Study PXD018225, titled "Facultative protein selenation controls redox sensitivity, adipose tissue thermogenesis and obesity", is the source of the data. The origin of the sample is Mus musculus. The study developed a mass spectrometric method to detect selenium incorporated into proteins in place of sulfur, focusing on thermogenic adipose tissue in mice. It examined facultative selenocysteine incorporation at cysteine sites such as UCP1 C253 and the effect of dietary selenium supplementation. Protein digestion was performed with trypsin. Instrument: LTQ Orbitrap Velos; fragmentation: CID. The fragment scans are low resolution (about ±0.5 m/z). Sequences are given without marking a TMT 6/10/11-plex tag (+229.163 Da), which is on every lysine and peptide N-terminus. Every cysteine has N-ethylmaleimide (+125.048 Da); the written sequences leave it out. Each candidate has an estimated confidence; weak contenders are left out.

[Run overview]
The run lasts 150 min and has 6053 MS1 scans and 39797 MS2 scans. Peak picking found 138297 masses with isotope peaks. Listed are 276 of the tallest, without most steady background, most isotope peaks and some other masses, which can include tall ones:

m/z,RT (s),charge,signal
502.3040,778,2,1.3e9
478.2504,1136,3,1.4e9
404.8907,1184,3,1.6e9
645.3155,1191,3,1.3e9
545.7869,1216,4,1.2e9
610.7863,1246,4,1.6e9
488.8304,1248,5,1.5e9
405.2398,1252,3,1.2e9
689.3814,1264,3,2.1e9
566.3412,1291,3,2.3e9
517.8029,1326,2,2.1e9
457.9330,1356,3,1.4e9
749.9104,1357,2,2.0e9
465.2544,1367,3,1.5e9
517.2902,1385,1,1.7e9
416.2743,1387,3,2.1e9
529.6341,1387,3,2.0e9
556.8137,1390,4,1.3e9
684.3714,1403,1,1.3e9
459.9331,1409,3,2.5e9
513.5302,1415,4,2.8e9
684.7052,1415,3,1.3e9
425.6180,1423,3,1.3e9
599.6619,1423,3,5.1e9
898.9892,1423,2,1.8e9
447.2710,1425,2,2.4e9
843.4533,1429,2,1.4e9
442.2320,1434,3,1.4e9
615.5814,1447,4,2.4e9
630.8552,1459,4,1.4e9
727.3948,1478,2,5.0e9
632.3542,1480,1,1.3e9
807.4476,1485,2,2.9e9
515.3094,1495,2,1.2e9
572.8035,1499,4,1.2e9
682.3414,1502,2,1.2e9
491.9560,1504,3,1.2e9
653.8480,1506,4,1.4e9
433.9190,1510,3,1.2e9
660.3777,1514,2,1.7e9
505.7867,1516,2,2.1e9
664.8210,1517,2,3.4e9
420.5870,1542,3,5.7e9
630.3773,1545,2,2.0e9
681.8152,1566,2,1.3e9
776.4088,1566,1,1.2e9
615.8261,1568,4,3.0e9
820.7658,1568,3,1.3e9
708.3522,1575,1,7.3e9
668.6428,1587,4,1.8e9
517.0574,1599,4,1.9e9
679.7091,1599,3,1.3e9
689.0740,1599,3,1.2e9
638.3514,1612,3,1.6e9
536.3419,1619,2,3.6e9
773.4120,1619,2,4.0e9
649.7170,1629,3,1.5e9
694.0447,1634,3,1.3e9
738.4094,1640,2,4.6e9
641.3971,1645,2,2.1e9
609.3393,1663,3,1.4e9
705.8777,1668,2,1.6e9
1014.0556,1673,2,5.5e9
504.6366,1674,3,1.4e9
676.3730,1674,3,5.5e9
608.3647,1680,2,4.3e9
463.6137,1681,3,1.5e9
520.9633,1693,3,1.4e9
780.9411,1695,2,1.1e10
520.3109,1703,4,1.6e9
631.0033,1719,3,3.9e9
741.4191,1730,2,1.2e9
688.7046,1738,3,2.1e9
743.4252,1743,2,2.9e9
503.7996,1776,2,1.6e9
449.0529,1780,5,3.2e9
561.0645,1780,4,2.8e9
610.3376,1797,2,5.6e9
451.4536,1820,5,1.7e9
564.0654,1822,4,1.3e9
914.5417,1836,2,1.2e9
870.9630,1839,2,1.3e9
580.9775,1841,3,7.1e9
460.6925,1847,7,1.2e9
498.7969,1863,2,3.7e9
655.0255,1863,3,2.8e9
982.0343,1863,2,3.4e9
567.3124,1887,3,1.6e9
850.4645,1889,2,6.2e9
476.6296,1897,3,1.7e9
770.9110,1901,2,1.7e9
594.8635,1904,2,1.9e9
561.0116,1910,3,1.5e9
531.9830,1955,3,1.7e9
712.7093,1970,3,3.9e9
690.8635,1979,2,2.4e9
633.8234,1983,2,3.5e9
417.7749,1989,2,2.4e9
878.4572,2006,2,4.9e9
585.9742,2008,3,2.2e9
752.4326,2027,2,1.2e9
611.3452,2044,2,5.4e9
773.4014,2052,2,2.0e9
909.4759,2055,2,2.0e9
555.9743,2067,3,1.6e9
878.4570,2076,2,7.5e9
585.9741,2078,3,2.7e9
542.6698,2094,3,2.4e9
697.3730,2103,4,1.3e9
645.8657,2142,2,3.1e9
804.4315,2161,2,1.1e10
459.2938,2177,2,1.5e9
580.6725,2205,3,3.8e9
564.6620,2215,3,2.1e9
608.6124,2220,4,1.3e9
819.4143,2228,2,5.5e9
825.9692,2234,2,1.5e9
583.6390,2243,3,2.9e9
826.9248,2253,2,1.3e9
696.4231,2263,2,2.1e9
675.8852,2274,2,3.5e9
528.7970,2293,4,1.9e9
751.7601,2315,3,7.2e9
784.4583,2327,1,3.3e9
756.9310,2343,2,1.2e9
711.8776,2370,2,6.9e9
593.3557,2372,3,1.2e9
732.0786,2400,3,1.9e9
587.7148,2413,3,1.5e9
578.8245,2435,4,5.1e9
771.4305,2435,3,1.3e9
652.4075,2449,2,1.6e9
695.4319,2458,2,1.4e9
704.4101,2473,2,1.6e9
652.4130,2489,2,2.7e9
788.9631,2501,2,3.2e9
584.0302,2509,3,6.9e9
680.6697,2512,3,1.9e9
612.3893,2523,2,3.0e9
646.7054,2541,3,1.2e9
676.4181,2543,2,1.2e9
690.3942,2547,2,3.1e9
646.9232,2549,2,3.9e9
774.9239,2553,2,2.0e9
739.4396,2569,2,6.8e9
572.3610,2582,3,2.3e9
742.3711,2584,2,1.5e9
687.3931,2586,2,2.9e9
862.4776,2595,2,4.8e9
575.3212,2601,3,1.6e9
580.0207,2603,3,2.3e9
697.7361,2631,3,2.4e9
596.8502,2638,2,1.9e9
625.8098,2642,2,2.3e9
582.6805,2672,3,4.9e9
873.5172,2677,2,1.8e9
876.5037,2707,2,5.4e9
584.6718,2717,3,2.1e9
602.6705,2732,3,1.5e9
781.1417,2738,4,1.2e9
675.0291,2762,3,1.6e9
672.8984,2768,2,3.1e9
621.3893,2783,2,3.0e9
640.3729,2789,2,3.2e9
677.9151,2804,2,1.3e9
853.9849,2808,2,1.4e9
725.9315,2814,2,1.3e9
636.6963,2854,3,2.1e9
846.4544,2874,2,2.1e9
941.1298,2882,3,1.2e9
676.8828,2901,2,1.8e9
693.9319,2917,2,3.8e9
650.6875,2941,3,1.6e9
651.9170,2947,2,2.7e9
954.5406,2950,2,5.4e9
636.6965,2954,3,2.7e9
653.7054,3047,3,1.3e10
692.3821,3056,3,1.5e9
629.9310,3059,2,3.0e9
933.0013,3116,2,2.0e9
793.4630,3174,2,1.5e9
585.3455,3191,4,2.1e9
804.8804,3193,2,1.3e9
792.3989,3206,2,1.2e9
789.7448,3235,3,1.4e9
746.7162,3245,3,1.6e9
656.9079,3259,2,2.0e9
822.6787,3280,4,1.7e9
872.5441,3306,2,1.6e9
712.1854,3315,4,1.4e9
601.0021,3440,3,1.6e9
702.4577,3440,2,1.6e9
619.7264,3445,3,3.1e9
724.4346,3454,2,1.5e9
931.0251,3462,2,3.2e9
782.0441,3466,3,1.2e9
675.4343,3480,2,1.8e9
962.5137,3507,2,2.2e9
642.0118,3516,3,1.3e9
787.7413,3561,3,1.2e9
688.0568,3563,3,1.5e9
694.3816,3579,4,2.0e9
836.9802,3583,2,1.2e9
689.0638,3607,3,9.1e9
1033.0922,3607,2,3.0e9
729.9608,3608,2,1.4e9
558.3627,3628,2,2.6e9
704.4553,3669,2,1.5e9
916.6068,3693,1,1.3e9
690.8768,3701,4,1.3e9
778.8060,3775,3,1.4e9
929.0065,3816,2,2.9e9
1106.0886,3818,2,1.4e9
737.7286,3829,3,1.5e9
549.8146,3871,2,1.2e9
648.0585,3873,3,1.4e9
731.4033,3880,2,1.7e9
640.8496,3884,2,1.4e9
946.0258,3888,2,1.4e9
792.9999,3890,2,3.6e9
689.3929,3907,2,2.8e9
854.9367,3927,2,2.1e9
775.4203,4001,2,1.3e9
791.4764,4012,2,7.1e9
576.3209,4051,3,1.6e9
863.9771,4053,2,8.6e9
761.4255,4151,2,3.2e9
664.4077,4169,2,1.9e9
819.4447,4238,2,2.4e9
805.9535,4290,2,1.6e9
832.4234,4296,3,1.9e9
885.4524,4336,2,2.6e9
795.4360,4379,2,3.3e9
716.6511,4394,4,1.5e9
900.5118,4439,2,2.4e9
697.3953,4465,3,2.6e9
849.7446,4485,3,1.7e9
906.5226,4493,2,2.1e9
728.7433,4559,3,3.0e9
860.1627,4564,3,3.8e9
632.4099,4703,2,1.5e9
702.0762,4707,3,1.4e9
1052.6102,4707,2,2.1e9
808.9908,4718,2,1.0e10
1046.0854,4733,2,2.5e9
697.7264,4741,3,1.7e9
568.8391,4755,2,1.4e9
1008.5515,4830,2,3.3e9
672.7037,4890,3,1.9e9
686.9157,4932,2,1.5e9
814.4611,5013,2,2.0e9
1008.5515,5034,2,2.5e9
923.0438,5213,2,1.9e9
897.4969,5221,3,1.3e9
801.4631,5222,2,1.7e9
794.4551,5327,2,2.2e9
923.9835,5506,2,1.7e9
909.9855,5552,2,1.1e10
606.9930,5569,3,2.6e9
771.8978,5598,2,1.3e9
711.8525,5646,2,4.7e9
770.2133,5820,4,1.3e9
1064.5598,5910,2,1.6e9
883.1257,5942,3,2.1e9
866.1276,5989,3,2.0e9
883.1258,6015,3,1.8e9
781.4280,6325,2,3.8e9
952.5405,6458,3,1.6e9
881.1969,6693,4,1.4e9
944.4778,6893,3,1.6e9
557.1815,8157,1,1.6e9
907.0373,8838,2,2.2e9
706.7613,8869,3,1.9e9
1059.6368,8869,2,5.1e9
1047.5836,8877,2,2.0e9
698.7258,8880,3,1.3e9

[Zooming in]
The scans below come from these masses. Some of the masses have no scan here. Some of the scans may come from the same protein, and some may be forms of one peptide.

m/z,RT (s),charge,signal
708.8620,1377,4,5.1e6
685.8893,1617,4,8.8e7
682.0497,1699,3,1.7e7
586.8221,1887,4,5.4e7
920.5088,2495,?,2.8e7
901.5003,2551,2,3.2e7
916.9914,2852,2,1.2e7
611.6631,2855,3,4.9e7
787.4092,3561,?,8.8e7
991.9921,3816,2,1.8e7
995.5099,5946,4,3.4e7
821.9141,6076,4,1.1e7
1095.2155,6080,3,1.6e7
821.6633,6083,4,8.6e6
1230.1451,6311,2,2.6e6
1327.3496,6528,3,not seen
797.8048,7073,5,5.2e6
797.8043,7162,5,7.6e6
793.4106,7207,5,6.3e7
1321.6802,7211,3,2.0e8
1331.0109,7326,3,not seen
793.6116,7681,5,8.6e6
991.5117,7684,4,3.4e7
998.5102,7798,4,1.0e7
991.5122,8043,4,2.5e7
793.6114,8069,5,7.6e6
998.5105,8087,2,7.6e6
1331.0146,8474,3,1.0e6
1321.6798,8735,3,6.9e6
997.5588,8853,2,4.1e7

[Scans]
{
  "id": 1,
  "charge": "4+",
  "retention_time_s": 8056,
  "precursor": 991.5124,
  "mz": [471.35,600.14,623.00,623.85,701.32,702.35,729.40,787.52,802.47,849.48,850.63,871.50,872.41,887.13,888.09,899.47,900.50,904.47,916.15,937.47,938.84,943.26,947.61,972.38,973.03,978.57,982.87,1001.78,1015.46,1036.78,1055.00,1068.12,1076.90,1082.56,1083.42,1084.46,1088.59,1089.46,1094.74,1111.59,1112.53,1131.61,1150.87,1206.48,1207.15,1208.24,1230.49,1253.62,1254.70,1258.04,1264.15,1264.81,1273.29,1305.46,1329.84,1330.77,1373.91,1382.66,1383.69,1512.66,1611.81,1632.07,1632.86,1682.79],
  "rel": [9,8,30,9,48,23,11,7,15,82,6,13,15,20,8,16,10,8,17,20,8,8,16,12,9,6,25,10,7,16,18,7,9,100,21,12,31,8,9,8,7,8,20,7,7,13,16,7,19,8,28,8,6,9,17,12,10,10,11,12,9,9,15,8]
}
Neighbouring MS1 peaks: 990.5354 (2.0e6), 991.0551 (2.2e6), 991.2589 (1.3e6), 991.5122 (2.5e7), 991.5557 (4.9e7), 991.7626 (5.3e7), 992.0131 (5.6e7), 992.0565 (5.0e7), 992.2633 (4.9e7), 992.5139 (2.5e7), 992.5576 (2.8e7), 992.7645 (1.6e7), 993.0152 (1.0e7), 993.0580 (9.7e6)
Likeliest peptide: SAVLISSKPGCFVAGADINMLSSCTTPQEATR
Certainty: 90%
Other possibilities: none close
Fragment assignments: 600.14: b4, 623.00: b8^2, 701.32: y6, 702.35: y6 M+1, 802.47: y7, 937.47: y16-18^2 or b13^2, 973.03: y17-18^2 or b14^2, 1036.78: b16^2, 1131.61: y9, 1150.87: b18^2, 1264.15: b20-18^2, 1273.29: b20^2, 1305.46: y11, 1329.84: b21^2, 1632.07: b26^2, 1682.79: y28^2

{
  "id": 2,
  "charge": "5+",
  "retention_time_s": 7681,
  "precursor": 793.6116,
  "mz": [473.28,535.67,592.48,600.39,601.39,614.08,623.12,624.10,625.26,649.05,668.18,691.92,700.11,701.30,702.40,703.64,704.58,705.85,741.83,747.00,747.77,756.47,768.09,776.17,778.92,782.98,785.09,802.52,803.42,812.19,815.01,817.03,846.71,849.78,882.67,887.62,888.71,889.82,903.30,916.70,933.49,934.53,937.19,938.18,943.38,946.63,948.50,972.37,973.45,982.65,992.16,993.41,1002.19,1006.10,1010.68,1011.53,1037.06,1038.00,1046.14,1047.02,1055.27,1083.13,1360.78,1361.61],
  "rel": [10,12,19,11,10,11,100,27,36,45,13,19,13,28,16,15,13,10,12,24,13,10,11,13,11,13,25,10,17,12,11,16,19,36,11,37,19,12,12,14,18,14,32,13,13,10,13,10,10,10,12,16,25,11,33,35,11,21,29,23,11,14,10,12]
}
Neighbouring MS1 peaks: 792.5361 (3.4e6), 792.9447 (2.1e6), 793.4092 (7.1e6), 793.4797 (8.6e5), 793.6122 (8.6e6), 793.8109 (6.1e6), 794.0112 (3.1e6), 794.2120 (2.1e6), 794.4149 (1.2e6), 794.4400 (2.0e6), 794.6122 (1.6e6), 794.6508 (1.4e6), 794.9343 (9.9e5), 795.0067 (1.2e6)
Likeliest peptide: SAVLISSKPGCFVAGADINMLSSCTTPQEATR via the M+1 peak
Certainty: 90%
Other possibilities: none close
Fragment assignments: 600.39: b4, 623.12: b8^2, 700.11: b10^2, 701.30: y6, 702.40: y6 M+1, 802.52: y7, 887.62: b7 or b12^2, 903.30: y8, 937.19: b13^2, 946.63: y16^2, 1010.68: y18^2, 1037.06: b16^2 or y19-18^2, 1046.14: y19^2

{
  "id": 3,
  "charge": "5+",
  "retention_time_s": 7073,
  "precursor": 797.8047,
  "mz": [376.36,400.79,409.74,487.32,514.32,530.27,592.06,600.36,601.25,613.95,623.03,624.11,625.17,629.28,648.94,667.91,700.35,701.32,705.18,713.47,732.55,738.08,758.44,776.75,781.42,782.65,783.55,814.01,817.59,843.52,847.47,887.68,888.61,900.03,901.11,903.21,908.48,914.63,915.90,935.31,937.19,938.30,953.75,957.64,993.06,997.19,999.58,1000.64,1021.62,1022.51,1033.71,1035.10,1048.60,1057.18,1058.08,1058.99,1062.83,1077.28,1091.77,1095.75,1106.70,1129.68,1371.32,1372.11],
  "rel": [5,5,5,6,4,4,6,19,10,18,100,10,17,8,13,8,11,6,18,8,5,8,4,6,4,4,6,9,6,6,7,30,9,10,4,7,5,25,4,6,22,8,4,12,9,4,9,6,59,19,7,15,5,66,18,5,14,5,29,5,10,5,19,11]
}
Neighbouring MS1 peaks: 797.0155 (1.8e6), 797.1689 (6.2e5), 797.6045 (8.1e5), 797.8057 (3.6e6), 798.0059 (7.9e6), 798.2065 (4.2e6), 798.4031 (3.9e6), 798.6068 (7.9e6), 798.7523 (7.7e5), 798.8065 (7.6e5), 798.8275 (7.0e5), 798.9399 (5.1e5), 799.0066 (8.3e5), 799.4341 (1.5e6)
Likeliest peptide: unidentified

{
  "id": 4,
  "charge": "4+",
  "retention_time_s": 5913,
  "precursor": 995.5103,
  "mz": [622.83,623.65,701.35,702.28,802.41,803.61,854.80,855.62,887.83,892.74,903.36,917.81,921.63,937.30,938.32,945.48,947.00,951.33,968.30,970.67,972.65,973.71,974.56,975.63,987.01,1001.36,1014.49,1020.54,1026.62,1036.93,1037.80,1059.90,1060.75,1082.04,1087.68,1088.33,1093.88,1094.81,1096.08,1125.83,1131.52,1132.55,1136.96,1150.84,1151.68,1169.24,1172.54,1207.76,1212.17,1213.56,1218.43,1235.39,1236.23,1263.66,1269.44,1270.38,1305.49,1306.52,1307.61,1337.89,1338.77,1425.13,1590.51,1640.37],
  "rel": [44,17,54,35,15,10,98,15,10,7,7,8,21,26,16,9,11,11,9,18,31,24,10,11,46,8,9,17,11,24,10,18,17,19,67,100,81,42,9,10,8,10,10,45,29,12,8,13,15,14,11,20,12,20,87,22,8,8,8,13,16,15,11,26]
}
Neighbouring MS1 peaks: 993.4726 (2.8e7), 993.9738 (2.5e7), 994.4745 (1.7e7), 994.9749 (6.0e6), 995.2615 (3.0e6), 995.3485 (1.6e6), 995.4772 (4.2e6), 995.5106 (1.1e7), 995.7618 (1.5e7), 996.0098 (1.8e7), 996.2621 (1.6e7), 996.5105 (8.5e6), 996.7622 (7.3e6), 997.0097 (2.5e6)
Relative to scan 1, the neutral mass is about 15.99 Da heavier. Recurring here: that scan's b8^2, b16^2, b18^2, y6, y7, y9 and y11. Moved by the same mass, divided by the ion's charge: that scan's b21^2 to 1337.89.
Likeliest peptide: SAVLISSKPGCFVAGADINM[+15.9949]LSSCTTPQEATR
Certainty: 99%
Other possibilities: none close
Fragment assignments: 622.83: b8^2, 701.35: y6, 802.41: y7, 903.36: y8, 937.30: b13^2, 972.65: b14^2, 1001.36: b15^2, 1036.93: b16^2, 1093.88: b17^2, 1131.52: y9, 1150.84: b18^2, 1207.76: b19^2, 1218.43: y10, 1305.49: y11, 1337.89: b21^2, 1425.13: b23^2, 1590.51: y26^2

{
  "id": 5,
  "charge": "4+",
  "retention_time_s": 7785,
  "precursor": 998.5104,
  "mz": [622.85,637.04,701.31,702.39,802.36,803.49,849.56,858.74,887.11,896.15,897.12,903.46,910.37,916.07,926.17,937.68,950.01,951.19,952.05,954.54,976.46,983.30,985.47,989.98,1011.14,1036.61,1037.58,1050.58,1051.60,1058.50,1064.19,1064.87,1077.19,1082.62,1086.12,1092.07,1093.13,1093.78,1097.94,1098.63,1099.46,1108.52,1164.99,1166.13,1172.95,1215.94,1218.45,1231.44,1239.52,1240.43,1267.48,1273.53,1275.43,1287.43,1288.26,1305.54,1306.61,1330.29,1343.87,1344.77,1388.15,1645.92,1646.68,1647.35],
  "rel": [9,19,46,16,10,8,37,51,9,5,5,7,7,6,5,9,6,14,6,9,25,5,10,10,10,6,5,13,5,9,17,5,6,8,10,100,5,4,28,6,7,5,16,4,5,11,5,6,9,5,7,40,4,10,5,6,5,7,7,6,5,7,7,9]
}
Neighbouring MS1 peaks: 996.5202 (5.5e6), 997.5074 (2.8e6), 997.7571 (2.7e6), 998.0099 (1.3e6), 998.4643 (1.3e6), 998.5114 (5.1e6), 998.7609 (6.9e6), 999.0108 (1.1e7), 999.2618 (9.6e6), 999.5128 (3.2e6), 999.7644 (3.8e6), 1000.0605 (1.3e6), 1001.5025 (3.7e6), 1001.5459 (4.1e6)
Likeliest peptide: S[+27.9949]AVLISSKPGCFVAGADINMLSSCTTPQEATR
Certainty: 10%
Other possibilities: SAVLISS[+27.9949]KPGCFVAGADINMLSSCTTPQEATR (prob. 10%); SAVLIS[+27.9949]SKPGCFVAGADINMLSSCTTPQEATR (prob. 10%)
Fragment assignments, assuming the first: 637.04: b8^2, 701.31: y6, 702.39: y6 M+1, 802.36: y7, 903.46: y8, 937.68: y16-18^2, 951.19: b13^2, 1050.58: b16^2, 1164.99: b18^2, 1218.45: y10, 1287.43: b20^2, 1305.54: y11, 1306.61: y11 M+1, 1343.87: b21^2

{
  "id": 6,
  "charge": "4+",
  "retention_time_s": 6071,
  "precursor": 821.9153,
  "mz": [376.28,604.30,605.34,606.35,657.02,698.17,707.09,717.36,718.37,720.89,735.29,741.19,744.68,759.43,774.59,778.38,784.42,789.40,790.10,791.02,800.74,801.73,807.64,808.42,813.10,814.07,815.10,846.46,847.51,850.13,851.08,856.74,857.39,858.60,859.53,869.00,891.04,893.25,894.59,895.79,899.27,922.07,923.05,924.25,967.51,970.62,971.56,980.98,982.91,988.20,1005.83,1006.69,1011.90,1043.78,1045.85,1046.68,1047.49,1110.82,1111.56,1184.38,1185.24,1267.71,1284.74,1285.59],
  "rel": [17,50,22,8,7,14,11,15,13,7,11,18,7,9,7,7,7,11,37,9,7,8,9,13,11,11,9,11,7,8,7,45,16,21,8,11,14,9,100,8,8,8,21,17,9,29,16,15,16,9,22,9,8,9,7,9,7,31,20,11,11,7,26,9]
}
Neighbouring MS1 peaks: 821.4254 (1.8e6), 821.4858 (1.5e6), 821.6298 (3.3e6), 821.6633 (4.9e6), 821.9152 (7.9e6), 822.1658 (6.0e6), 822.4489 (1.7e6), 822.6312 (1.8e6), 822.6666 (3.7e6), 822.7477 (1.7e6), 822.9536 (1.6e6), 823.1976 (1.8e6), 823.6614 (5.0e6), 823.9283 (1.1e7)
Likeliest peptide: SSAAQAIHPGYGFLSENMEFAELCK via the M+1 peak
Certainty: 90%
Other possibilities: none close
Fragment assignments: 376.28: y1, 604.30: y2, 605.34: y2 M+1, 657.02: b11^2, 717.36: y3, 784.42: y10^2, 846.46: y4, 847.51: y4 M+1, 850.13: b15-18^2, 858.60: b7, 859.53: b7 M+1, 967.51: a8, 980.98: b17^2, 1045.85: b18^2, 1110.82: b19^2, 1184.38: b20^2

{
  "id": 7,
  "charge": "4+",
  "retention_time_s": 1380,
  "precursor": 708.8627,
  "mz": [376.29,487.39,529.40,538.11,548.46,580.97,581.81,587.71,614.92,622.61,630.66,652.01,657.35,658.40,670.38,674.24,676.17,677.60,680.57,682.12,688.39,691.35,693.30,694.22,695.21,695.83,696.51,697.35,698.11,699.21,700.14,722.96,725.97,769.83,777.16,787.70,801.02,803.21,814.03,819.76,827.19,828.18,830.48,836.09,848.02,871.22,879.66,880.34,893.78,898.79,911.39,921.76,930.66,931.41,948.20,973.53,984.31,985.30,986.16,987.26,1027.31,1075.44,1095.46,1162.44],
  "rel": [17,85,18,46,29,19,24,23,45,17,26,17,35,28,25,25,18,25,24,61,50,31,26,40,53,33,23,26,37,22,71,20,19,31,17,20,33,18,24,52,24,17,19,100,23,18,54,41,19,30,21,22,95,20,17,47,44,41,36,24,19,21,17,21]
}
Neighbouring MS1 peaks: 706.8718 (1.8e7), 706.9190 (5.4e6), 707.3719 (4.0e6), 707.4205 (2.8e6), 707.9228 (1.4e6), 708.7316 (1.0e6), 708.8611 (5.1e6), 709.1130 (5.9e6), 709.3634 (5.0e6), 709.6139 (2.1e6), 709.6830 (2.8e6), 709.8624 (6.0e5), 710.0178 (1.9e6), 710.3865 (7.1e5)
Likeliest peptide: QGGGQPSSFSPGQSQVTPQDQEK
Certainty: 90%
Other possibilities: none close
Fragment assignments: 376.29: y1, 487.39: y6^2 or y2-18, 529.40: b4, 630.66: b11^2, 657.35: b5, 722.96: b13^2, 787.70: y12^2, 830.48: b15^2, 836.09: y13^2, 879.66: y14^2, 880.34: b16^2, 911.39: b8-17, 930.66: b17^2, 973.53: y6, 1075.44: b9, 1162.44: b10

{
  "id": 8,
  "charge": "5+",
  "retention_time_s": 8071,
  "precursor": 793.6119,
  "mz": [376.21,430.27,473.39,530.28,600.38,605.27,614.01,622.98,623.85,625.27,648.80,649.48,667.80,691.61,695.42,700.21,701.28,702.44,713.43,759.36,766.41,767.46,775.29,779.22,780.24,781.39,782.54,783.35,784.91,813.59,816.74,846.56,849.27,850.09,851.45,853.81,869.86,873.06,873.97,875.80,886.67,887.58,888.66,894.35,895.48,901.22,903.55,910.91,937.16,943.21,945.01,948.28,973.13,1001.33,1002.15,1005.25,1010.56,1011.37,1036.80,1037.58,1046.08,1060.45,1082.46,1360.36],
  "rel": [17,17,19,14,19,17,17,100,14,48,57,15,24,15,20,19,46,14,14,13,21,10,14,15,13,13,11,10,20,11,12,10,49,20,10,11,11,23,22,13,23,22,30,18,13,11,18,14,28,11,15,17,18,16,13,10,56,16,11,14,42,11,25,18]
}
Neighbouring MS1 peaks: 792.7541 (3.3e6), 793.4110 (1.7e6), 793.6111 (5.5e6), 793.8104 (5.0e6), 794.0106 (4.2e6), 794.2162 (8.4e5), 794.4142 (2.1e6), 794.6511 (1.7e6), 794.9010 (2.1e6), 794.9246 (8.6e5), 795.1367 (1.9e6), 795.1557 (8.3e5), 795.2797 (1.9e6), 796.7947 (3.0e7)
Likeliest peptide: SAVLISSKPGCFVAGADINMLSSCTTPQEATR via the M+1 peak
Certainty: 90%
Other possibilities: none close
Fragment assignments: 600.38: b4, 622.98: b8^2, 695.42: b5-18, 700.21: b10^2, 701.28: y6, 702.44: y6 M+1, 713.43: b5, 903.55: y8, 937.16: b13^2, 1010.56: y18^2, 1036.80: b16^2, 1046.08: y19^2, 1360.36: y24^2

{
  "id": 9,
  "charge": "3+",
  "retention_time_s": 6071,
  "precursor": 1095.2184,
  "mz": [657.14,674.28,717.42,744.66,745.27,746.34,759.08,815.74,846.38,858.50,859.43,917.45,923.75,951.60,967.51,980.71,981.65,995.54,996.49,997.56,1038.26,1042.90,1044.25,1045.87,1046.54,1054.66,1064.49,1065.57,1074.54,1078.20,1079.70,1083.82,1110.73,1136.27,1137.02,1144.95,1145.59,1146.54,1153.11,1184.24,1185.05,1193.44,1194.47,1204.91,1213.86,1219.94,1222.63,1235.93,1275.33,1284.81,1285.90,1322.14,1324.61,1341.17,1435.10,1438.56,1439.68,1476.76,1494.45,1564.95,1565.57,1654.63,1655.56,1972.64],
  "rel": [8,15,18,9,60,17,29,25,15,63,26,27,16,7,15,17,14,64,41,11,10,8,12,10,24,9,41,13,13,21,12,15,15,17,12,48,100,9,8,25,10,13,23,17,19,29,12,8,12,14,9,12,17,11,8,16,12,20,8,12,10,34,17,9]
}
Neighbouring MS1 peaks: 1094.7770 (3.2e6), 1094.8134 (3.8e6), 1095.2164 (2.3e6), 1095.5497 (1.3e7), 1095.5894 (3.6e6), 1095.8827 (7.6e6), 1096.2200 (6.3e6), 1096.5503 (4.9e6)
Likeliest peptide: SSAAQAIHPGYGFLSENMEFAELCK
Certainty: 99%
Other possibilities: none close
Fragment assignments: 674.28: b5, 717.42: y3, 745.27: b6, 746.34: b6 M+1, 759.08: b13^2, 815.74: b14^2, 846.38: y4, 858.50: b7, 859.43: b7 M+1, 917.45: y5, 923.75: b16^2, 967.51: a8, 980.71: b17^2, 995.54: b8, 996.49: b8 M+1, 1045.87: b18^2, 1064.49: y6, 1065.57: y6 M+1, 1074.54: b9-18, 1110.73: b19^2, 1144.95: y17^2, 1184.24: b20^2, 1193.44: y7, 1213.86: y18^2, 1219.94: b21^2, 1324.61: y8, 1438.56: y9, 1439.68: y9 M+1, 1654.63: y11, 1655.56: y11 M+1

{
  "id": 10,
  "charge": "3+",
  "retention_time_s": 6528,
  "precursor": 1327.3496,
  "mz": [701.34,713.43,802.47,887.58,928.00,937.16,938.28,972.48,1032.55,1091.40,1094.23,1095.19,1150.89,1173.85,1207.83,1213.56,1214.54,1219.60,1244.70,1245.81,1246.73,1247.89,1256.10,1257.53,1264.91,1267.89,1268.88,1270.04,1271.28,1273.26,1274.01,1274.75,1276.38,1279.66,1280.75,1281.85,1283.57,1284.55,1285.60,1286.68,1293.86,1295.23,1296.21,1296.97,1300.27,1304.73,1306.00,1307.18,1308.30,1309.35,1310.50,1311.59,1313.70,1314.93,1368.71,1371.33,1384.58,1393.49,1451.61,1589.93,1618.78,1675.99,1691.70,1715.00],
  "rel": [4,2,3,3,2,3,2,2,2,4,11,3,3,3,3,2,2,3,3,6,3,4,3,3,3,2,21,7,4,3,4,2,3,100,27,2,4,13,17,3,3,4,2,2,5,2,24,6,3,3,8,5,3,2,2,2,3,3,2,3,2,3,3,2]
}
Likeliest peptide: SAVLISSKPGCFVAGADINM[+15.9949]LSSCTTPQEATR via the M+1 peak
Certainty: 80%
Other possibilities: SAVLISSKPGCFVAGADIN[+0.9840]M[+15.9949]LSSCTTPQEATR (prob. 5%)
Fragment assignments, assuming the first: 701.34: y6, 713.43: b5, 802.47: y7, 1094.23: b17^2, 1150.89: b18^2, 1207.83: b19^2, 1244.70: b8

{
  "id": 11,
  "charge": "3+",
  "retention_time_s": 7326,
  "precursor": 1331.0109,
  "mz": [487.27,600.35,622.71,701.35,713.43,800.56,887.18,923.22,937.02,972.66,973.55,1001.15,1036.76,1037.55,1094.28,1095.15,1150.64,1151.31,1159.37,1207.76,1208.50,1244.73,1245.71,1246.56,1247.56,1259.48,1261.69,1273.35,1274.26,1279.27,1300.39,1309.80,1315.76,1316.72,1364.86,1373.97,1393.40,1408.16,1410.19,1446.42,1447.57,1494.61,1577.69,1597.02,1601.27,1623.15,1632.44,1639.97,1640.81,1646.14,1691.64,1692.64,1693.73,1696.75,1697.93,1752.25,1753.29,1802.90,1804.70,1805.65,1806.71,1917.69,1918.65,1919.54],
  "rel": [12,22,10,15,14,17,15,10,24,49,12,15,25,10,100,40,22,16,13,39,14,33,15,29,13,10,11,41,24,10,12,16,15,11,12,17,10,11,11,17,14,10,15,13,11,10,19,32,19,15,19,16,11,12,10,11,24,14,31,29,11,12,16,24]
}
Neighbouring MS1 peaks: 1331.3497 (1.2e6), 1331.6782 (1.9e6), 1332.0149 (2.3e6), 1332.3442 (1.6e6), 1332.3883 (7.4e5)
Likeliest peptide: SAVLISSKPGCFVAGADINMLSSCTT[+27.9949]PQEATR
Certainty: 30%
Other possibilities: SAVLISSKPGCFVAGADINMLSSCT[+27.9949]TPQEATR (prob. 30%); SAVLISSKPGCFVAGADINMLSS[+27.9949]CTTPQEATR (prob. 20%)
Fragment assignments, assuming the first: 487.27: b3, 600.35: b4, 701.35: y6, 713.43: b5, 800.56: b6, 937.02: b13^2, 972.66: b14^2, 1001.15: b15^2, 1036.76: b16^2, 1094.28: b17^2, 1150.64: b18^2, 1159.37: y9, 1207.76: b19^2, 1244.73: b8, 1245.71: b8 M+1, 1246.56: y10, 1247.56: y10 M+1, 1273.35: b20^2, 1373.97: y24^2, 1446.42: y12, 1447.57: y12 M+1, 1577.69: y13, 1639.97: y27^2, 1646.14: b26^2, 1691.64: y14, 1692.64: y14 M+1, 1696.75: y28^2, 1753.29: y29^2, 1804.70: y15, 1805.65: y15 M+1

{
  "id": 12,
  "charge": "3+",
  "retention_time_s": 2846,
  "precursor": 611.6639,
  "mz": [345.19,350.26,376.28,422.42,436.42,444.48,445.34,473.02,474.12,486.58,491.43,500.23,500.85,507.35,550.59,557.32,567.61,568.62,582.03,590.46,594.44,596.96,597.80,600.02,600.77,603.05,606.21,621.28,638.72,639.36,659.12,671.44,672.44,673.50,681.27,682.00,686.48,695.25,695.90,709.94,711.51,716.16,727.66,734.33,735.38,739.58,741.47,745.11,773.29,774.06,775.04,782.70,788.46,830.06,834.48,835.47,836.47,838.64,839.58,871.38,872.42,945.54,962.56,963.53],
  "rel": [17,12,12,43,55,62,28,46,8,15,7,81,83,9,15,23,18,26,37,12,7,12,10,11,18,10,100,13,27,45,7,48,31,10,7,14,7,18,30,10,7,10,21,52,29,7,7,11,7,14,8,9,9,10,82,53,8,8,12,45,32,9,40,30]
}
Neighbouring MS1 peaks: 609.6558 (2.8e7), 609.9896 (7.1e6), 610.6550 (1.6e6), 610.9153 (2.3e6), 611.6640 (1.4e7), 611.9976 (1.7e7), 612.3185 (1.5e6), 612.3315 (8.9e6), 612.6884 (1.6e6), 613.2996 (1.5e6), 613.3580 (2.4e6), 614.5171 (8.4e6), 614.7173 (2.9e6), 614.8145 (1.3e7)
Likeliest peptide: YCLHQYNIVGLR
Certainty: 99%
Other possibilities: none close
Fragment assignments: 345.19: y3, 436.42: b4^2, 444.48: y4, 500.23: b5^2, 550.59: y9^2, 557.32: y5, 582.03: b6^2, 621.28: b2, 638.72: b7^2, 671.44: y6, 686.48: b8-18^2, 695.25: b8^2, 734.33: b3, 735.38: b3 M+1, 745.11: b9^2, 773.29: b10^2, 830.06: b11^2, 834.48: y7, 835.47: y7 M+1, 871.38: b4, 872.42: b4 M+1, 945.54: y8-17, 962.56: y8, 963.53: y8 M+1

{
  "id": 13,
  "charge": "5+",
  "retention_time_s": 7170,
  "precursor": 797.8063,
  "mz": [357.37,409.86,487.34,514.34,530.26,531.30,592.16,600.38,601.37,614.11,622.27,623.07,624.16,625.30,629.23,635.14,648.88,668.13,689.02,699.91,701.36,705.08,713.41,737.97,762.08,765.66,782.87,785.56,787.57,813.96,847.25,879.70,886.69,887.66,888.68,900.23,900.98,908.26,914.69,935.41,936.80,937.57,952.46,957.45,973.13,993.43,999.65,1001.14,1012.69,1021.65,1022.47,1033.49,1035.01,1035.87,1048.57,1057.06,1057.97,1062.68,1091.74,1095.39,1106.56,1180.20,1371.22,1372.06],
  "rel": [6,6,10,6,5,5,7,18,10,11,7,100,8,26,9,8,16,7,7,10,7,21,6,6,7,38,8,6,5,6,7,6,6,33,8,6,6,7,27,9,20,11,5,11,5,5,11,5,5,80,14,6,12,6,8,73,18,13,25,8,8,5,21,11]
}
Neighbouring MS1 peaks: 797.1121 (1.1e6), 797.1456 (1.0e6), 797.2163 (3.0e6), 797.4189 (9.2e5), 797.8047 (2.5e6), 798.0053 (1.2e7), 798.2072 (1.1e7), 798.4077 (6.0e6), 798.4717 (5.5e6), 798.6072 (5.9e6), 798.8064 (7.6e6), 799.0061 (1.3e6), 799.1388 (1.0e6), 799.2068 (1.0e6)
Likeliest peptide: SAVLISSKPGCFVAGADINMLSSCTTPQEATR, carrying a sodium ion in place of a proton (+21.982 Da) at an undetermined site
Certainty: 40%
Other possibilities: none close
Fragment assignments: 487.34: b3, 600.38: b4, 623.07: b8^2, 699.91: b10^2, 701.36: y6, 713.41: b5, 813.96: b11^2, 887.66: b7 or b12^2, 957.45: y16^2, 1001.14: b15^2, 1021.65: y18^2, 1057.06: y19^2, 1062.68: y26^3, 1091.74: y27^3, 1106.56: y20^2, 1180.20: y21^2, 1371.22: y24^2

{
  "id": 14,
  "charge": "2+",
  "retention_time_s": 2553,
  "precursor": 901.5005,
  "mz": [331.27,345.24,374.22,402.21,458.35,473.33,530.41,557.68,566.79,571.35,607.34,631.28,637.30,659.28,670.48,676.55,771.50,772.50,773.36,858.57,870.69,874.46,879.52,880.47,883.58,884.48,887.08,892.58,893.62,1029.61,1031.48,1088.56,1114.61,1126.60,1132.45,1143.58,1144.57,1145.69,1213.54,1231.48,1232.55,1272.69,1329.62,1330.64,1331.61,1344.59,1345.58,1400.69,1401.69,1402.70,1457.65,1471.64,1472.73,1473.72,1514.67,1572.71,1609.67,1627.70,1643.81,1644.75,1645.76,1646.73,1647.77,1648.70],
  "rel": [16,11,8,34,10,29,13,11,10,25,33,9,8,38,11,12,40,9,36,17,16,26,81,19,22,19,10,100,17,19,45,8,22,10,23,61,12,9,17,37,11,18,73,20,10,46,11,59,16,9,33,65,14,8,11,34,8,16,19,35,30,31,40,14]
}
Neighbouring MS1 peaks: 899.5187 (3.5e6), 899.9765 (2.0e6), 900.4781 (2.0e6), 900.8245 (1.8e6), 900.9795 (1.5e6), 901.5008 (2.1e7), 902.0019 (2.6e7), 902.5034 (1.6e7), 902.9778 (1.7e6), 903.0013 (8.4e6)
Likeliest peptide: TAAGENEETVIIGLR
Certainty: 99%
Other possibilities: none close
Fragment assignments: 331.27: b1, 345.24: y3, 374.22: a2, 402.21: b2, 458.35: y4, 473.33: b3, 571.35: y5, 631.28: a5, 637.30: y11^2, 659.28: b5, 670.48: y6, 771.50: y7, 772.50: y7 M+1, 773.36: b6, 892.58: prec-18^2, 1029.61: y9, 1031.48: b8, 1126.60: y10-17, 1132.45: b9, 1143.58: y10, 1144.57: y10 M+1, 1213.54: b10-18, 1231.48: b10, 1232.55: b10 M+1, 1272.69: y11, 1329.62: y12, 1330.64: y12 M+1, 1344.59: b11, 1345.58: b11 M+1, 1400.69: y13, 1401.69: y13 M+1, 1457.65: b12, 1471.64: y14, 1472.73: y14 M+1, 1514.67: b13, 1627.70: b14

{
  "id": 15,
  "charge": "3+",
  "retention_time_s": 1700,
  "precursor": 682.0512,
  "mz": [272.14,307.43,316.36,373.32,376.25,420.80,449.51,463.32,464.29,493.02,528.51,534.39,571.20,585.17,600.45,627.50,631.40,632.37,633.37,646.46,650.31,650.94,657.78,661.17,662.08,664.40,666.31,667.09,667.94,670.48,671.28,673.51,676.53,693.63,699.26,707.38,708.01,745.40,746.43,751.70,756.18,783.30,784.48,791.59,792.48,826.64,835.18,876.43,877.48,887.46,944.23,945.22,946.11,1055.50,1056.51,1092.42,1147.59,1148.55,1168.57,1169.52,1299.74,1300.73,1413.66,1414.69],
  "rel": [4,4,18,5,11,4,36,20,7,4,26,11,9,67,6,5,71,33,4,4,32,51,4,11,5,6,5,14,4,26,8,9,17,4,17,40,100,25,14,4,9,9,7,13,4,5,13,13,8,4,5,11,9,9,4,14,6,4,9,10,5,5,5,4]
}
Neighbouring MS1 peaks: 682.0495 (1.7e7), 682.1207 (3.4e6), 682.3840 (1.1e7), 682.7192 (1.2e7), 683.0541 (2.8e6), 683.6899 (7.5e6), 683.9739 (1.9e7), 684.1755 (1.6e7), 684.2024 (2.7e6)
Likeliest peptide: RPIS[+27.9949]ADSAIMNPASK
Certainty: 80%
Other possibilities: none close
Fragment assignments: 316.36: y4^2, 373.32: y5^2, 376.25: y1, 449.51: b6^2, 463.32: y2, 464.29: y2 M+1, 493.02: b7^2, 528.51: b8^2, 534.39: y3, 585.17: b9^2, 631.40: y4, 632.37: y4 M+1, 650.31: b10^2, 707.38: b11^2, 745.40: y5, 746.43: y5 M+1, 756.18: b12^2, 791.59: b13^2, 835.18: b14^2, 876.43: y6, 877.48: y6 M+1, 1055.50: b8, 1056.51: b8 M+1, 1147.59: y9, 1148.55: y9 M+1, 1168.57: b9, 1299.74: b10, 1300.73: b10 M+1, 1413.66: b11, 1414.69: b11 M+1

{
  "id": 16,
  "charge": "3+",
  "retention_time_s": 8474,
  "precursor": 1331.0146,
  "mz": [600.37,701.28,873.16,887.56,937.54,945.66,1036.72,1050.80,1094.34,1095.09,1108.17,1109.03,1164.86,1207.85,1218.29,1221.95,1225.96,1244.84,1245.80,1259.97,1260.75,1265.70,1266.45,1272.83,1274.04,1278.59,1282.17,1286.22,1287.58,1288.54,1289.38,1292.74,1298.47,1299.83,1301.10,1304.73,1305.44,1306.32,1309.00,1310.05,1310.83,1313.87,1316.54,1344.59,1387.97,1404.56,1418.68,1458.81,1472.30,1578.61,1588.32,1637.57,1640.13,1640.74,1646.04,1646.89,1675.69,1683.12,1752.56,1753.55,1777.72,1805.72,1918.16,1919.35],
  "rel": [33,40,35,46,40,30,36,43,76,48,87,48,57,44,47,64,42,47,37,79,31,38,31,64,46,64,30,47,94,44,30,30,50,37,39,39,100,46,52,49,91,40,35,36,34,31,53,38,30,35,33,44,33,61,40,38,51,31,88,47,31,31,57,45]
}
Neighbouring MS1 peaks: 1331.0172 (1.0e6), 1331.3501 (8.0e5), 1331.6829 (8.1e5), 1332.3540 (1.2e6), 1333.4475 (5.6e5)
Likeliest peptide: no reliable match

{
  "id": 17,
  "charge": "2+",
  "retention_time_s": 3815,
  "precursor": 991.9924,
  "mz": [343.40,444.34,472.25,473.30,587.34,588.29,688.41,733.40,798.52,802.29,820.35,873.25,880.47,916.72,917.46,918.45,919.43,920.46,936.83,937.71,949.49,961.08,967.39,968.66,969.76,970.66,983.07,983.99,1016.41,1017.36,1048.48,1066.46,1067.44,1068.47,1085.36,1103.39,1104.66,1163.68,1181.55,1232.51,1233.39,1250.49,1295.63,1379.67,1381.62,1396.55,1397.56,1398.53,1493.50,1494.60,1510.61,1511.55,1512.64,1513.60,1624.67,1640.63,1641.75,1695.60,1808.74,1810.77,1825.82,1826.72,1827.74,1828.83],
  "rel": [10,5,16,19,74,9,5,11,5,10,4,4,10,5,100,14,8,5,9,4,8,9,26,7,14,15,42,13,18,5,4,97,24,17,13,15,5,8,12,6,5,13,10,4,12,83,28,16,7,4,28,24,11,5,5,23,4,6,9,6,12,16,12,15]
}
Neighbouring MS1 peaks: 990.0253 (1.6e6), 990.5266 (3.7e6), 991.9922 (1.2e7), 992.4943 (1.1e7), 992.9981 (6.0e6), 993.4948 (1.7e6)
Likeliest peptide: LEDTNDVSFMEGGALR
Certainty: 99%
Other possibilities: none close
Fragment assignments: 444.34: a2, 472.25: b2, 473.30: y5, 587.34: b3, 588.29: b3 M+1, 688.41: b4, 733.40: y7, 802.29: b5, 880.47: y8, 917.46: b6, 918.45: b6 M+1, 967.39: y9, 983.07: prec-18^2, 1016.41: b7, 1017.36: b7 M+1, 1048.48: y10-18, 1066.46: y10, 1067.44: y10 M+1, 1085.36: b8-18, 1103.39: b8, 1181.55: y11, 1232.51: b9-18, 1233.39: b9-18 M+1, 1250.49: b9, 1295.63: y12, 1379.67: y13-17, 1381.62: b10, 1396.55: y13, 1397.56: y13 M+1, 1510.61: b11, 1624.67: b13, 1640.63: y15, 1641.75: y15 M+1, 1695.60: b14, 1808.74: b15

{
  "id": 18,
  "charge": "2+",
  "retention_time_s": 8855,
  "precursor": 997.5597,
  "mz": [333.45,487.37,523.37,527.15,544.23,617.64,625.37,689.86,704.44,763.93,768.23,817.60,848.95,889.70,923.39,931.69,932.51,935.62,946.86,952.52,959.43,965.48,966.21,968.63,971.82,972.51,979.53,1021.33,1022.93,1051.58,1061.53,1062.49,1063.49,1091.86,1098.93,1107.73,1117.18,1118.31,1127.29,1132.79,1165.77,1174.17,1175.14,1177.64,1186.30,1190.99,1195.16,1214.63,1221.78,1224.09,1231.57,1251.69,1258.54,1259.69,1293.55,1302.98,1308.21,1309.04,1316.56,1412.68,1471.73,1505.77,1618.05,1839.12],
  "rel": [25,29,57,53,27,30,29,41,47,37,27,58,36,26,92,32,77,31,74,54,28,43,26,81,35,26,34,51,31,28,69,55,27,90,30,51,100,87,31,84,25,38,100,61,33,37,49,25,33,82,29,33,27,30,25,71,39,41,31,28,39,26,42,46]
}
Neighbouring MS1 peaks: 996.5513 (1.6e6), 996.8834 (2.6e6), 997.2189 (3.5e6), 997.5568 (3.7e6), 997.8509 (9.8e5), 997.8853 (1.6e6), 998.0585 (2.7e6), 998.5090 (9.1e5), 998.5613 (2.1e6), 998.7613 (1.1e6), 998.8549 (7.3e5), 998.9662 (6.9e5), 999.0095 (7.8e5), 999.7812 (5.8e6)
Likeliest peptide: FITLIDNFYDFK
Certainty: 90%
Other possibilities: none close
Fragment assignments: 523.37: y2, 704.44: b4, 817.60: b5, 932.51: b6, 1165.77: a8, 1177.64: y7, 1471.73: b10, 1618.05: y11

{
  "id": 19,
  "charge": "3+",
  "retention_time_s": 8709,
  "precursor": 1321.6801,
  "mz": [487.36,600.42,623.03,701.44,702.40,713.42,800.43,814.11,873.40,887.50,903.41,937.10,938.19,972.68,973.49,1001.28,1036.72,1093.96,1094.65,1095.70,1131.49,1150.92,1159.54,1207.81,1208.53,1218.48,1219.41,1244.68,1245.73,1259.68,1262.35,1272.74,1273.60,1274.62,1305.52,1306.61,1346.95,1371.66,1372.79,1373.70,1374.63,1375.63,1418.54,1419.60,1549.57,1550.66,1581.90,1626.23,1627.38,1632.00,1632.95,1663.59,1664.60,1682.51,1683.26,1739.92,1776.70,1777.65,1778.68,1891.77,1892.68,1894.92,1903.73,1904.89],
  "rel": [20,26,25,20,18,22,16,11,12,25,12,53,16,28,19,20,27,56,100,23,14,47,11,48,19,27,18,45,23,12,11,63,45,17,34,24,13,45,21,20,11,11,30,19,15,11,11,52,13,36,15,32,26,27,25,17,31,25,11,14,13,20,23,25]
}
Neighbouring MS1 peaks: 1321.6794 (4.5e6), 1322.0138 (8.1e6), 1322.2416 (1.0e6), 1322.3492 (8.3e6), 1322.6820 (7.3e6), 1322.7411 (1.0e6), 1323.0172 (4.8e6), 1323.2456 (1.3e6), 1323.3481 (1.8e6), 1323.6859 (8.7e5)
The same neutral mass as scan 1, in a different charge state, but 11 min later. Shared peaks include scan 1's b4, b8^2, b16^2, b18^2, b26^2, y9, y11 and y28^2.
Likeliest peptide: SAVLISSKPGCFVAGADINMLSSCTTPQEATR
Certainty: 99%
Other possibilities: none close
Fragment assignments: 600.42: b4, 623.03: b8^2, 713.42: b5, 800.43: b6, 814.11: b11^2, 887.50: b7 or b12^2, 903.41: y8, 937.10: b13^2, 972.68: b14^2, 1001.28: b15^2 or y18-18^2, 1036.72: b16^2, 1093.96: b17^2, 1131.49: y9, 1150.92: b18^2, 1159.54: y29^3, 1207.81: b19^2, 1218.48: y10, 1219.41: y10 M+1, 1244.68: b8, 1245.73: b8 M+1, 1305.52: y11, 1306.61: y11 M+1, 1418.54: y12, 1419.60: y12 M+1, 1549.57: y13, 1550.66: y13 M+1, 1626.23: y27^2, 1632.00: b26^2, 1663.59: y14, 1664.60: y14 M+1, 1682.51: y28^2, 1776.70: y15, 1777.65: y15 M+1, 1891.77: y16, 1892.68: y16 M+1, 1894.92: b31^2

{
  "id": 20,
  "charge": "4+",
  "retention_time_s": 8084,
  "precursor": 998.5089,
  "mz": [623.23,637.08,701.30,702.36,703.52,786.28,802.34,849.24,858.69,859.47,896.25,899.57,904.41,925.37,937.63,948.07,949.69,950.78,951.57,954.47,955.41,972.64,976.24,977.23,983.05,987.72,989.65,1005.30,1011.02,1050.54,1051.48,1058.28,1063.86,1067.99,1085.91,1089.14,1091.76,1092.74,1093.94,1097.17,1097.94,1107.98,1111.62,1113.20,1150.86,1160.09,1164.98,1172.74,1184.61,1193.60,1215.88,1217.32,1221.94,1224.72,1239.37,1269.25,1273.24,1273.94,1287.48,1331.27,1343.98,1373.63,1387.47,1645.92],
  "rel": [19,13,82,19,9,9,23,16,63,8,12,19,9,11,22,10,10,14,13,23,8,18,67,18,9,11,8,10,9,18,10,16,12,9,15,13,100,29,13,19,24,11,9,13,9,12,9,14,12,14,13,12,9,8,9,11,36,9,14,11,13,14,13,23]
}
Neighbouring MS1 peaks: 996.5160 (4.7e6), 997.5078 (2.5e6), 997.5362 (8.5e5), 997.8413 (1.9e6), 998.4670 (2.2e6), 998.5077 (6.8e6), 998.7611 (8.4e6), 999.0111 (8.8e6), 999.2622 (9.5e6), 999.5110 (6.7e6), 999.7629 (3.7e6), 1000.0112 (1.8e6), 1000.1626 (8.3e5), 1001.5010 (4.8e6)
Likeliest peptide: S[+27.9949]AVLISSKPGCFVAGADINMLSSCTTPQEATR
Certainty: 10%
Other possibilities: SAVLIS[+27.9949]SKPGCFVAGADINMLSSCTTPQEATR (prob. 10%); SAVLISS[+27.9949]KPGCFVAGADINMLSSCTTPQEATR (prob. 10%)
Fragment assignments, assuming the first: 637.08: b8^2, 701.30: y6, 702.36: y6 M+1, 802.34: y7, 1050.54: b16^2, 1107.98: b17^2, 1164.98: b18^2, 1221.94: b19^2, 1287.48: b20^2 or y11-18, 1343.98: b21^2, 1387.47: b22^2, 1645.92: b26^2

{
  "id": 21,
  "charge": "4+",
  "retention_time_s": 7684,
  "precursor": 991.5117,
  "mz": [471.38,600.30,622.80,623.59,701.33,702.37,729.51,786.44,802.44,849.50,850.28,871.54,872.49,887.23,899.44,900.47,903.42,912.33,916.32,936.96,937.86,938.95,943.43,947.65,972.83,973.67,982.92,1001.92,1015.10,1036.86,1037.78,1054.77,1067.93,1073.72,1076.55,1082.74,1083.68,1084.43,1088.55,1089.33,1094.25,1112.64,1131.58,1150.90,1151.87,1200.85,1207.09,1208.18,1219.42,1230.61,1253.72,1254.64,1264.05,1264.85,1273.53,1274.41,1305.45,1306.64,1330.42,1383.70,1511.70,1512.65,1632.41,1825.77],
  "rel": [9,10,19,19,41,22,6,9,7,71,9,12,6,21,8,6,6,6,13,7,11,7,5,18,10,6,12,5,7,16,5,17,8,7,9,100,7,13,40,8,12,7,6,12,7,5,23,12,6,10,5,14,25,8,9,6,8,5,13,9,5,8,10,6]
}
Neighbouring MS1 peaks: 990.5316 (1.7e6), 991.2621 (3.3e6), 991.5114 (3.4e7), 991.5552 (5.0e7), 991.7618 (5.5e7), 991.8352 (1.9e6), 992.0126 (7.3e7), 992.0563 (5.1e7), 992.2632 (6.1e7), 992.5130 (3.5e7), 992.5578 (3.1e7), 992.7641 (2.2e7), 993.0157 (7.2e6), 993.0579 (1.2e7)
Same neutral mass as scan 19, in a different charge state, but 17 min earlier. The peaks in common include that scan's b8^2, b13^2, b16^2, b17^2, b18^2, y8, y9 and y11.
Likeliest peptide: SAVLISSKPGCFVAGADINMLSSCTTPQEATR
Certainty: 99%
Other possibilities: none close
Fragment assignments: 600.30: b4, 622.80: b8^2, 701.33: y6, 702.37: y6 M+1, 802.44: y7, 903.42: y8, 936.96: b13^2, 972.83: b14^2 or y17-18^2, 1036.86: b16^2, 1084.43: y27^3, 1094.25: b17^2, 1131.58: y9, 1150.90: b18^2, 1273.53: b20^2, 1305.45: y11, 1306.64: y11 M+1

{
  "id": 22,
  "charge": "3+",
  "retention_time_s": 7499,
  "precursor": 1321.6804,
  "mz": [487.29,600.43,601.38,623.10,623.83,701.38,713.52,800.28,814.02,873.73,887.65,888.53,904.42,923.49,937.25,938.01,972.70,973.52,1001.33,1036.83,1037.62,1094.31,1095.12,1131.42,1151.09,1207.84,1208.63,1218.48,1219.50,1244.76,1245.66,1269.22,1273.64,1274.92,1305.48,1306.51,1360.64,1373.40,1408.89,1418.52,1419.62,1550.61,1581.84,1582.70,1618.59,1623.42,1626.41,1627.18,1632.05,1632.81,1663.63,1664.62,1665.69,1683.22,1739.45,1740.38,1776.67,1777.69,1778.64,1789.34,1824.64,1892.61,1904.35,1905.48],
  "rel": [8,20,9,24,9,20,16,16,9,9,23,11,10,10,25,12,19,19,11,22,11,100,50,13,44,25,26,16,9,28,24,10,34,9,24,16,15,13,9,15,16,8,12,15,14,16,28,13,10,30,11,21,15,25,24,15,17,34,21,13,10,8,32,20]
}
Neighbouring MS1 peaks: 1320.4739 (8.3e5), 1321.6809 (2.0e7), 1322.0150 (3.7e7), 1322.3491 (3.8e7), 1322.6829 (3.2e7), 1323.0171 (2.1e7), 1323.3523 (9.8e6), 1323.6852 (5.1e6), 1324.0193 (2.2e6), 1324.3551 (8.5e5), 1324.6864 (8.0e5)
Same precursor as scan 19, but 20 min earlier. The peaks in common include scan 19's b19^2, b26^2, y9, y10, y11, y12, y14 and y15.
Likeliest peptide: SAVLISSKPGCFVAGADINMLSSCTTPQEATR
Certainty: 99%
Other possibilities: none close
Fragment assignments: 487.29: b3, 600.43: b4, 601.38: b4 M+1, 623.10: b8^2, 701.38: y6, 713.52: b5, 814.02: b11^2, 887.65: b7 or b12^2, 937.25: b13^2, 972.70: b14^2, 1036.83: b16^2, 1094.31: b17^2, 1131.42: y9, 1151.09: b18^2, 1207.84: b19^2, 1218.48: y10, 1219.50: y10 M+1, 1244.76: b8, 1245.66: b8 M+1, 1273.64: b20^2, 1305.48: y11, 1306.51: y11 M+1, 1373.40: b22^2, 1418.52: y12, 1419.62: y12 M+1, 1582.70: y26^2, 1632.05: b26^2, 1663.63: y14, 1776.67: y15

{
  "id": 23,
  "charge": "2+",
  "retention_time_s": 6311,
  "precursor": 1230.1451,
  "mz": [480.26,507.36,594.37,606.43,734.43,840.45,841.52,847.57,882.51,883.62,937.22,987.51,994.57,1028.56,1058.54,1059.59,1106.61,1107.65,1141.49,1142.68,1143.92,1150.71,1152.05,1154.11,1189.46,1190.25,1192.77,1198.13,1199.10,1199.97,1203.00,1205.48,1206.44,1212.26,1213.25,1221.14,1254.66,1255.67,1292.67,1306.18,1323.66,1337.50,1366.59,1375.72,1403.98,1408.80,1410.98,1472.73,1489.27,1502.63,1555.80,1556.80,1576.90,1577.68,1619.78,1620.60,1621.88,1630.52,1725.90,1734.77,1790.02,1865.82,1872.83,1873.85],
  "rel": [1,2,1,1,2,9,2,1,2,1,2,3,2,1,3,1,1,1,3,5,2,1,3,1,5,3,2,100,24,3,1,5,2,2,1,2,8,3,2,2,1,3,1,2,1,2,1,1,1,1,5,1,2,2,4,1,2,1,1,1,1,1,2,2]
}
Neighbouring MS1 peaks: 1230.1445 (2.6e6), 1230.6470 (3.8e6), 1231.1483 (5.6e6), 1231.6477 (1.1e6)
Likeliest peptide: HNIMDFAM[+15.9949]PYFIQVMK
Certainty: 90%
Other possibilities: none close
Fragment assignments: 734.43: y4, 840.45: b5, 841.52: b5 M+1, 987.51: b6, 994.57: y6, 1058.54: b7, 1059.59: b7 M+1, 1205.48: b8, 1206.44: b8 M+1, 1254.66: y8, 1255.67: y8 M+1, 1619.78: y11, 1620.60: y11 M+1

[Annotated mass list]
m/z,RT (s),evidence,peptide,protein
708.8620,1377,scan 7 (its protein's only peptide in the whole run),QGGGQPSSFSPGQSQVTPQDQEK,Cstf2t (rests on one peptide)
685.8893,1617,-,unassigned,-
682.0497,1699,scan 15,RPIS[+27.9949]ADSAIMNPASK (uncertain),"Cltc, if the peptide is right"
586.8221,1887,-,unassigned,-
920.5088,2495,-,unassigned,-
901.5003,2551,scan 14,TAAGENEETVIIGLR,Cnnm2
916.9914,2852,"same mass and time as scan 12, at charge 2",YCLHQYNIVGLR,Mccc1
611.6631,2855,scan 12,YCLHQYNIVGLR,Mccc1
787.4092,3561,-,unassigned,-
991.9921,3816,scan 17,LEDTNDVSFMEGGALR,Cnnm2
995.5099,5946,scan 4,SAVLISSKPGCFVAGADINM[+15.9949]LSSCTTPQEATR,Hadha
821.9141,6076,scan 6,SSAAQAIHPGYGFLSENMEFAELCK via the M+1 peak,Mccc1
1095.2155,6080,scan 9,SSAAQAIHPGYGFLSENMEFAELCK,Mccc1
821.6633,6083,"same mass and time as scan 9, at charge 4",SSAAQAIHPGYGFLSENMEFAELCK,Mccc1
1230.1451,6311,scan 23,HNIMDFAM[+15.9949]PYFIQVMK,Cltc
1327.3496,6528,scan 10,SAVLISSKPGCFVAGADINM[+15.9949]LSSCTTPQEATR via the M+1 peak (uncertain),Hadha
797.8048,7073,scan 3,unassigned,-
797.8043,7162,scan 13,SAVLISSKPGCFVAGADINMLSSCTTPQEATR + a sodium ion in place of a proton (+21.982 Da) (site open) (only a guess),"Hadha, if the peptide is right"
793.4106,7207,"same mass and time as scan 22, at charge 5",SAVLISSKPGCFVAGADINMLSSCTTPQEATR,Hadha
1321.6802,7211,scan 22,SAVLISSKPGCFVAGADINMLSSCTTPQEATR,Hadha
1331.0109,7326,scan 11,SAVLISSKPGCFVAGADINMLSSCTT[+27.9949]PQEATR (site uncertain),Hadha
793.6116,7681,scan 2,SAVLISSKPGCFVAGADINMLSSCTTPQEATR via the M+1 peak,Hadha
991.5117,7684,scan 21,SAVLISSKPGCFVAGADINMLSSCTTPQEATR,Hadha
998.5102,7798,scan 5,S[+27.9949]AVLISSKPGCFVAGADINMLSSCTTPQEATR (only a guess),"Hadha, if the peptide is right"
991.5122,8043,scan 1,SAVLISSKPGCFVAGADINMLSSCTTPQEATR,Hadha
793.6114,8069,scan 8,SAVLISSKPGCFVAGADINMLSSCTTPQEATR via the M+1 peak,Hadha
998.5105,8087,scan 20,S[+27.9949]AVLISSKPGCFVAGADINMLSSCTTPQEATR (only a guess),"Hadha, if the peptide is right"
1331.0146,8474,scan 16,unassigned,-
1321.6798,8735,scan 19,SAVLISSKPGCFVAGADINMLSSCTTPQEATR,Hadha
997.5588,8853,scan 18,FITLIDNFYDFK,Afg1l

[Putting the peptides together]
- Scans 6, 9 and 12: 2 peptides of Methylcrotonoyl-CoA carboxylase subunit alpha, mitochondrial (Mccc1, Q99MR8). These scans cover residues 115-139 and 449-460 of its 717 residues.
- Scans 14 and 17: 2 peptides of Metal transporter CNNM2 (Cnnm2, Q3TWN3). These scans cover residues 64-94 of its 875 residues.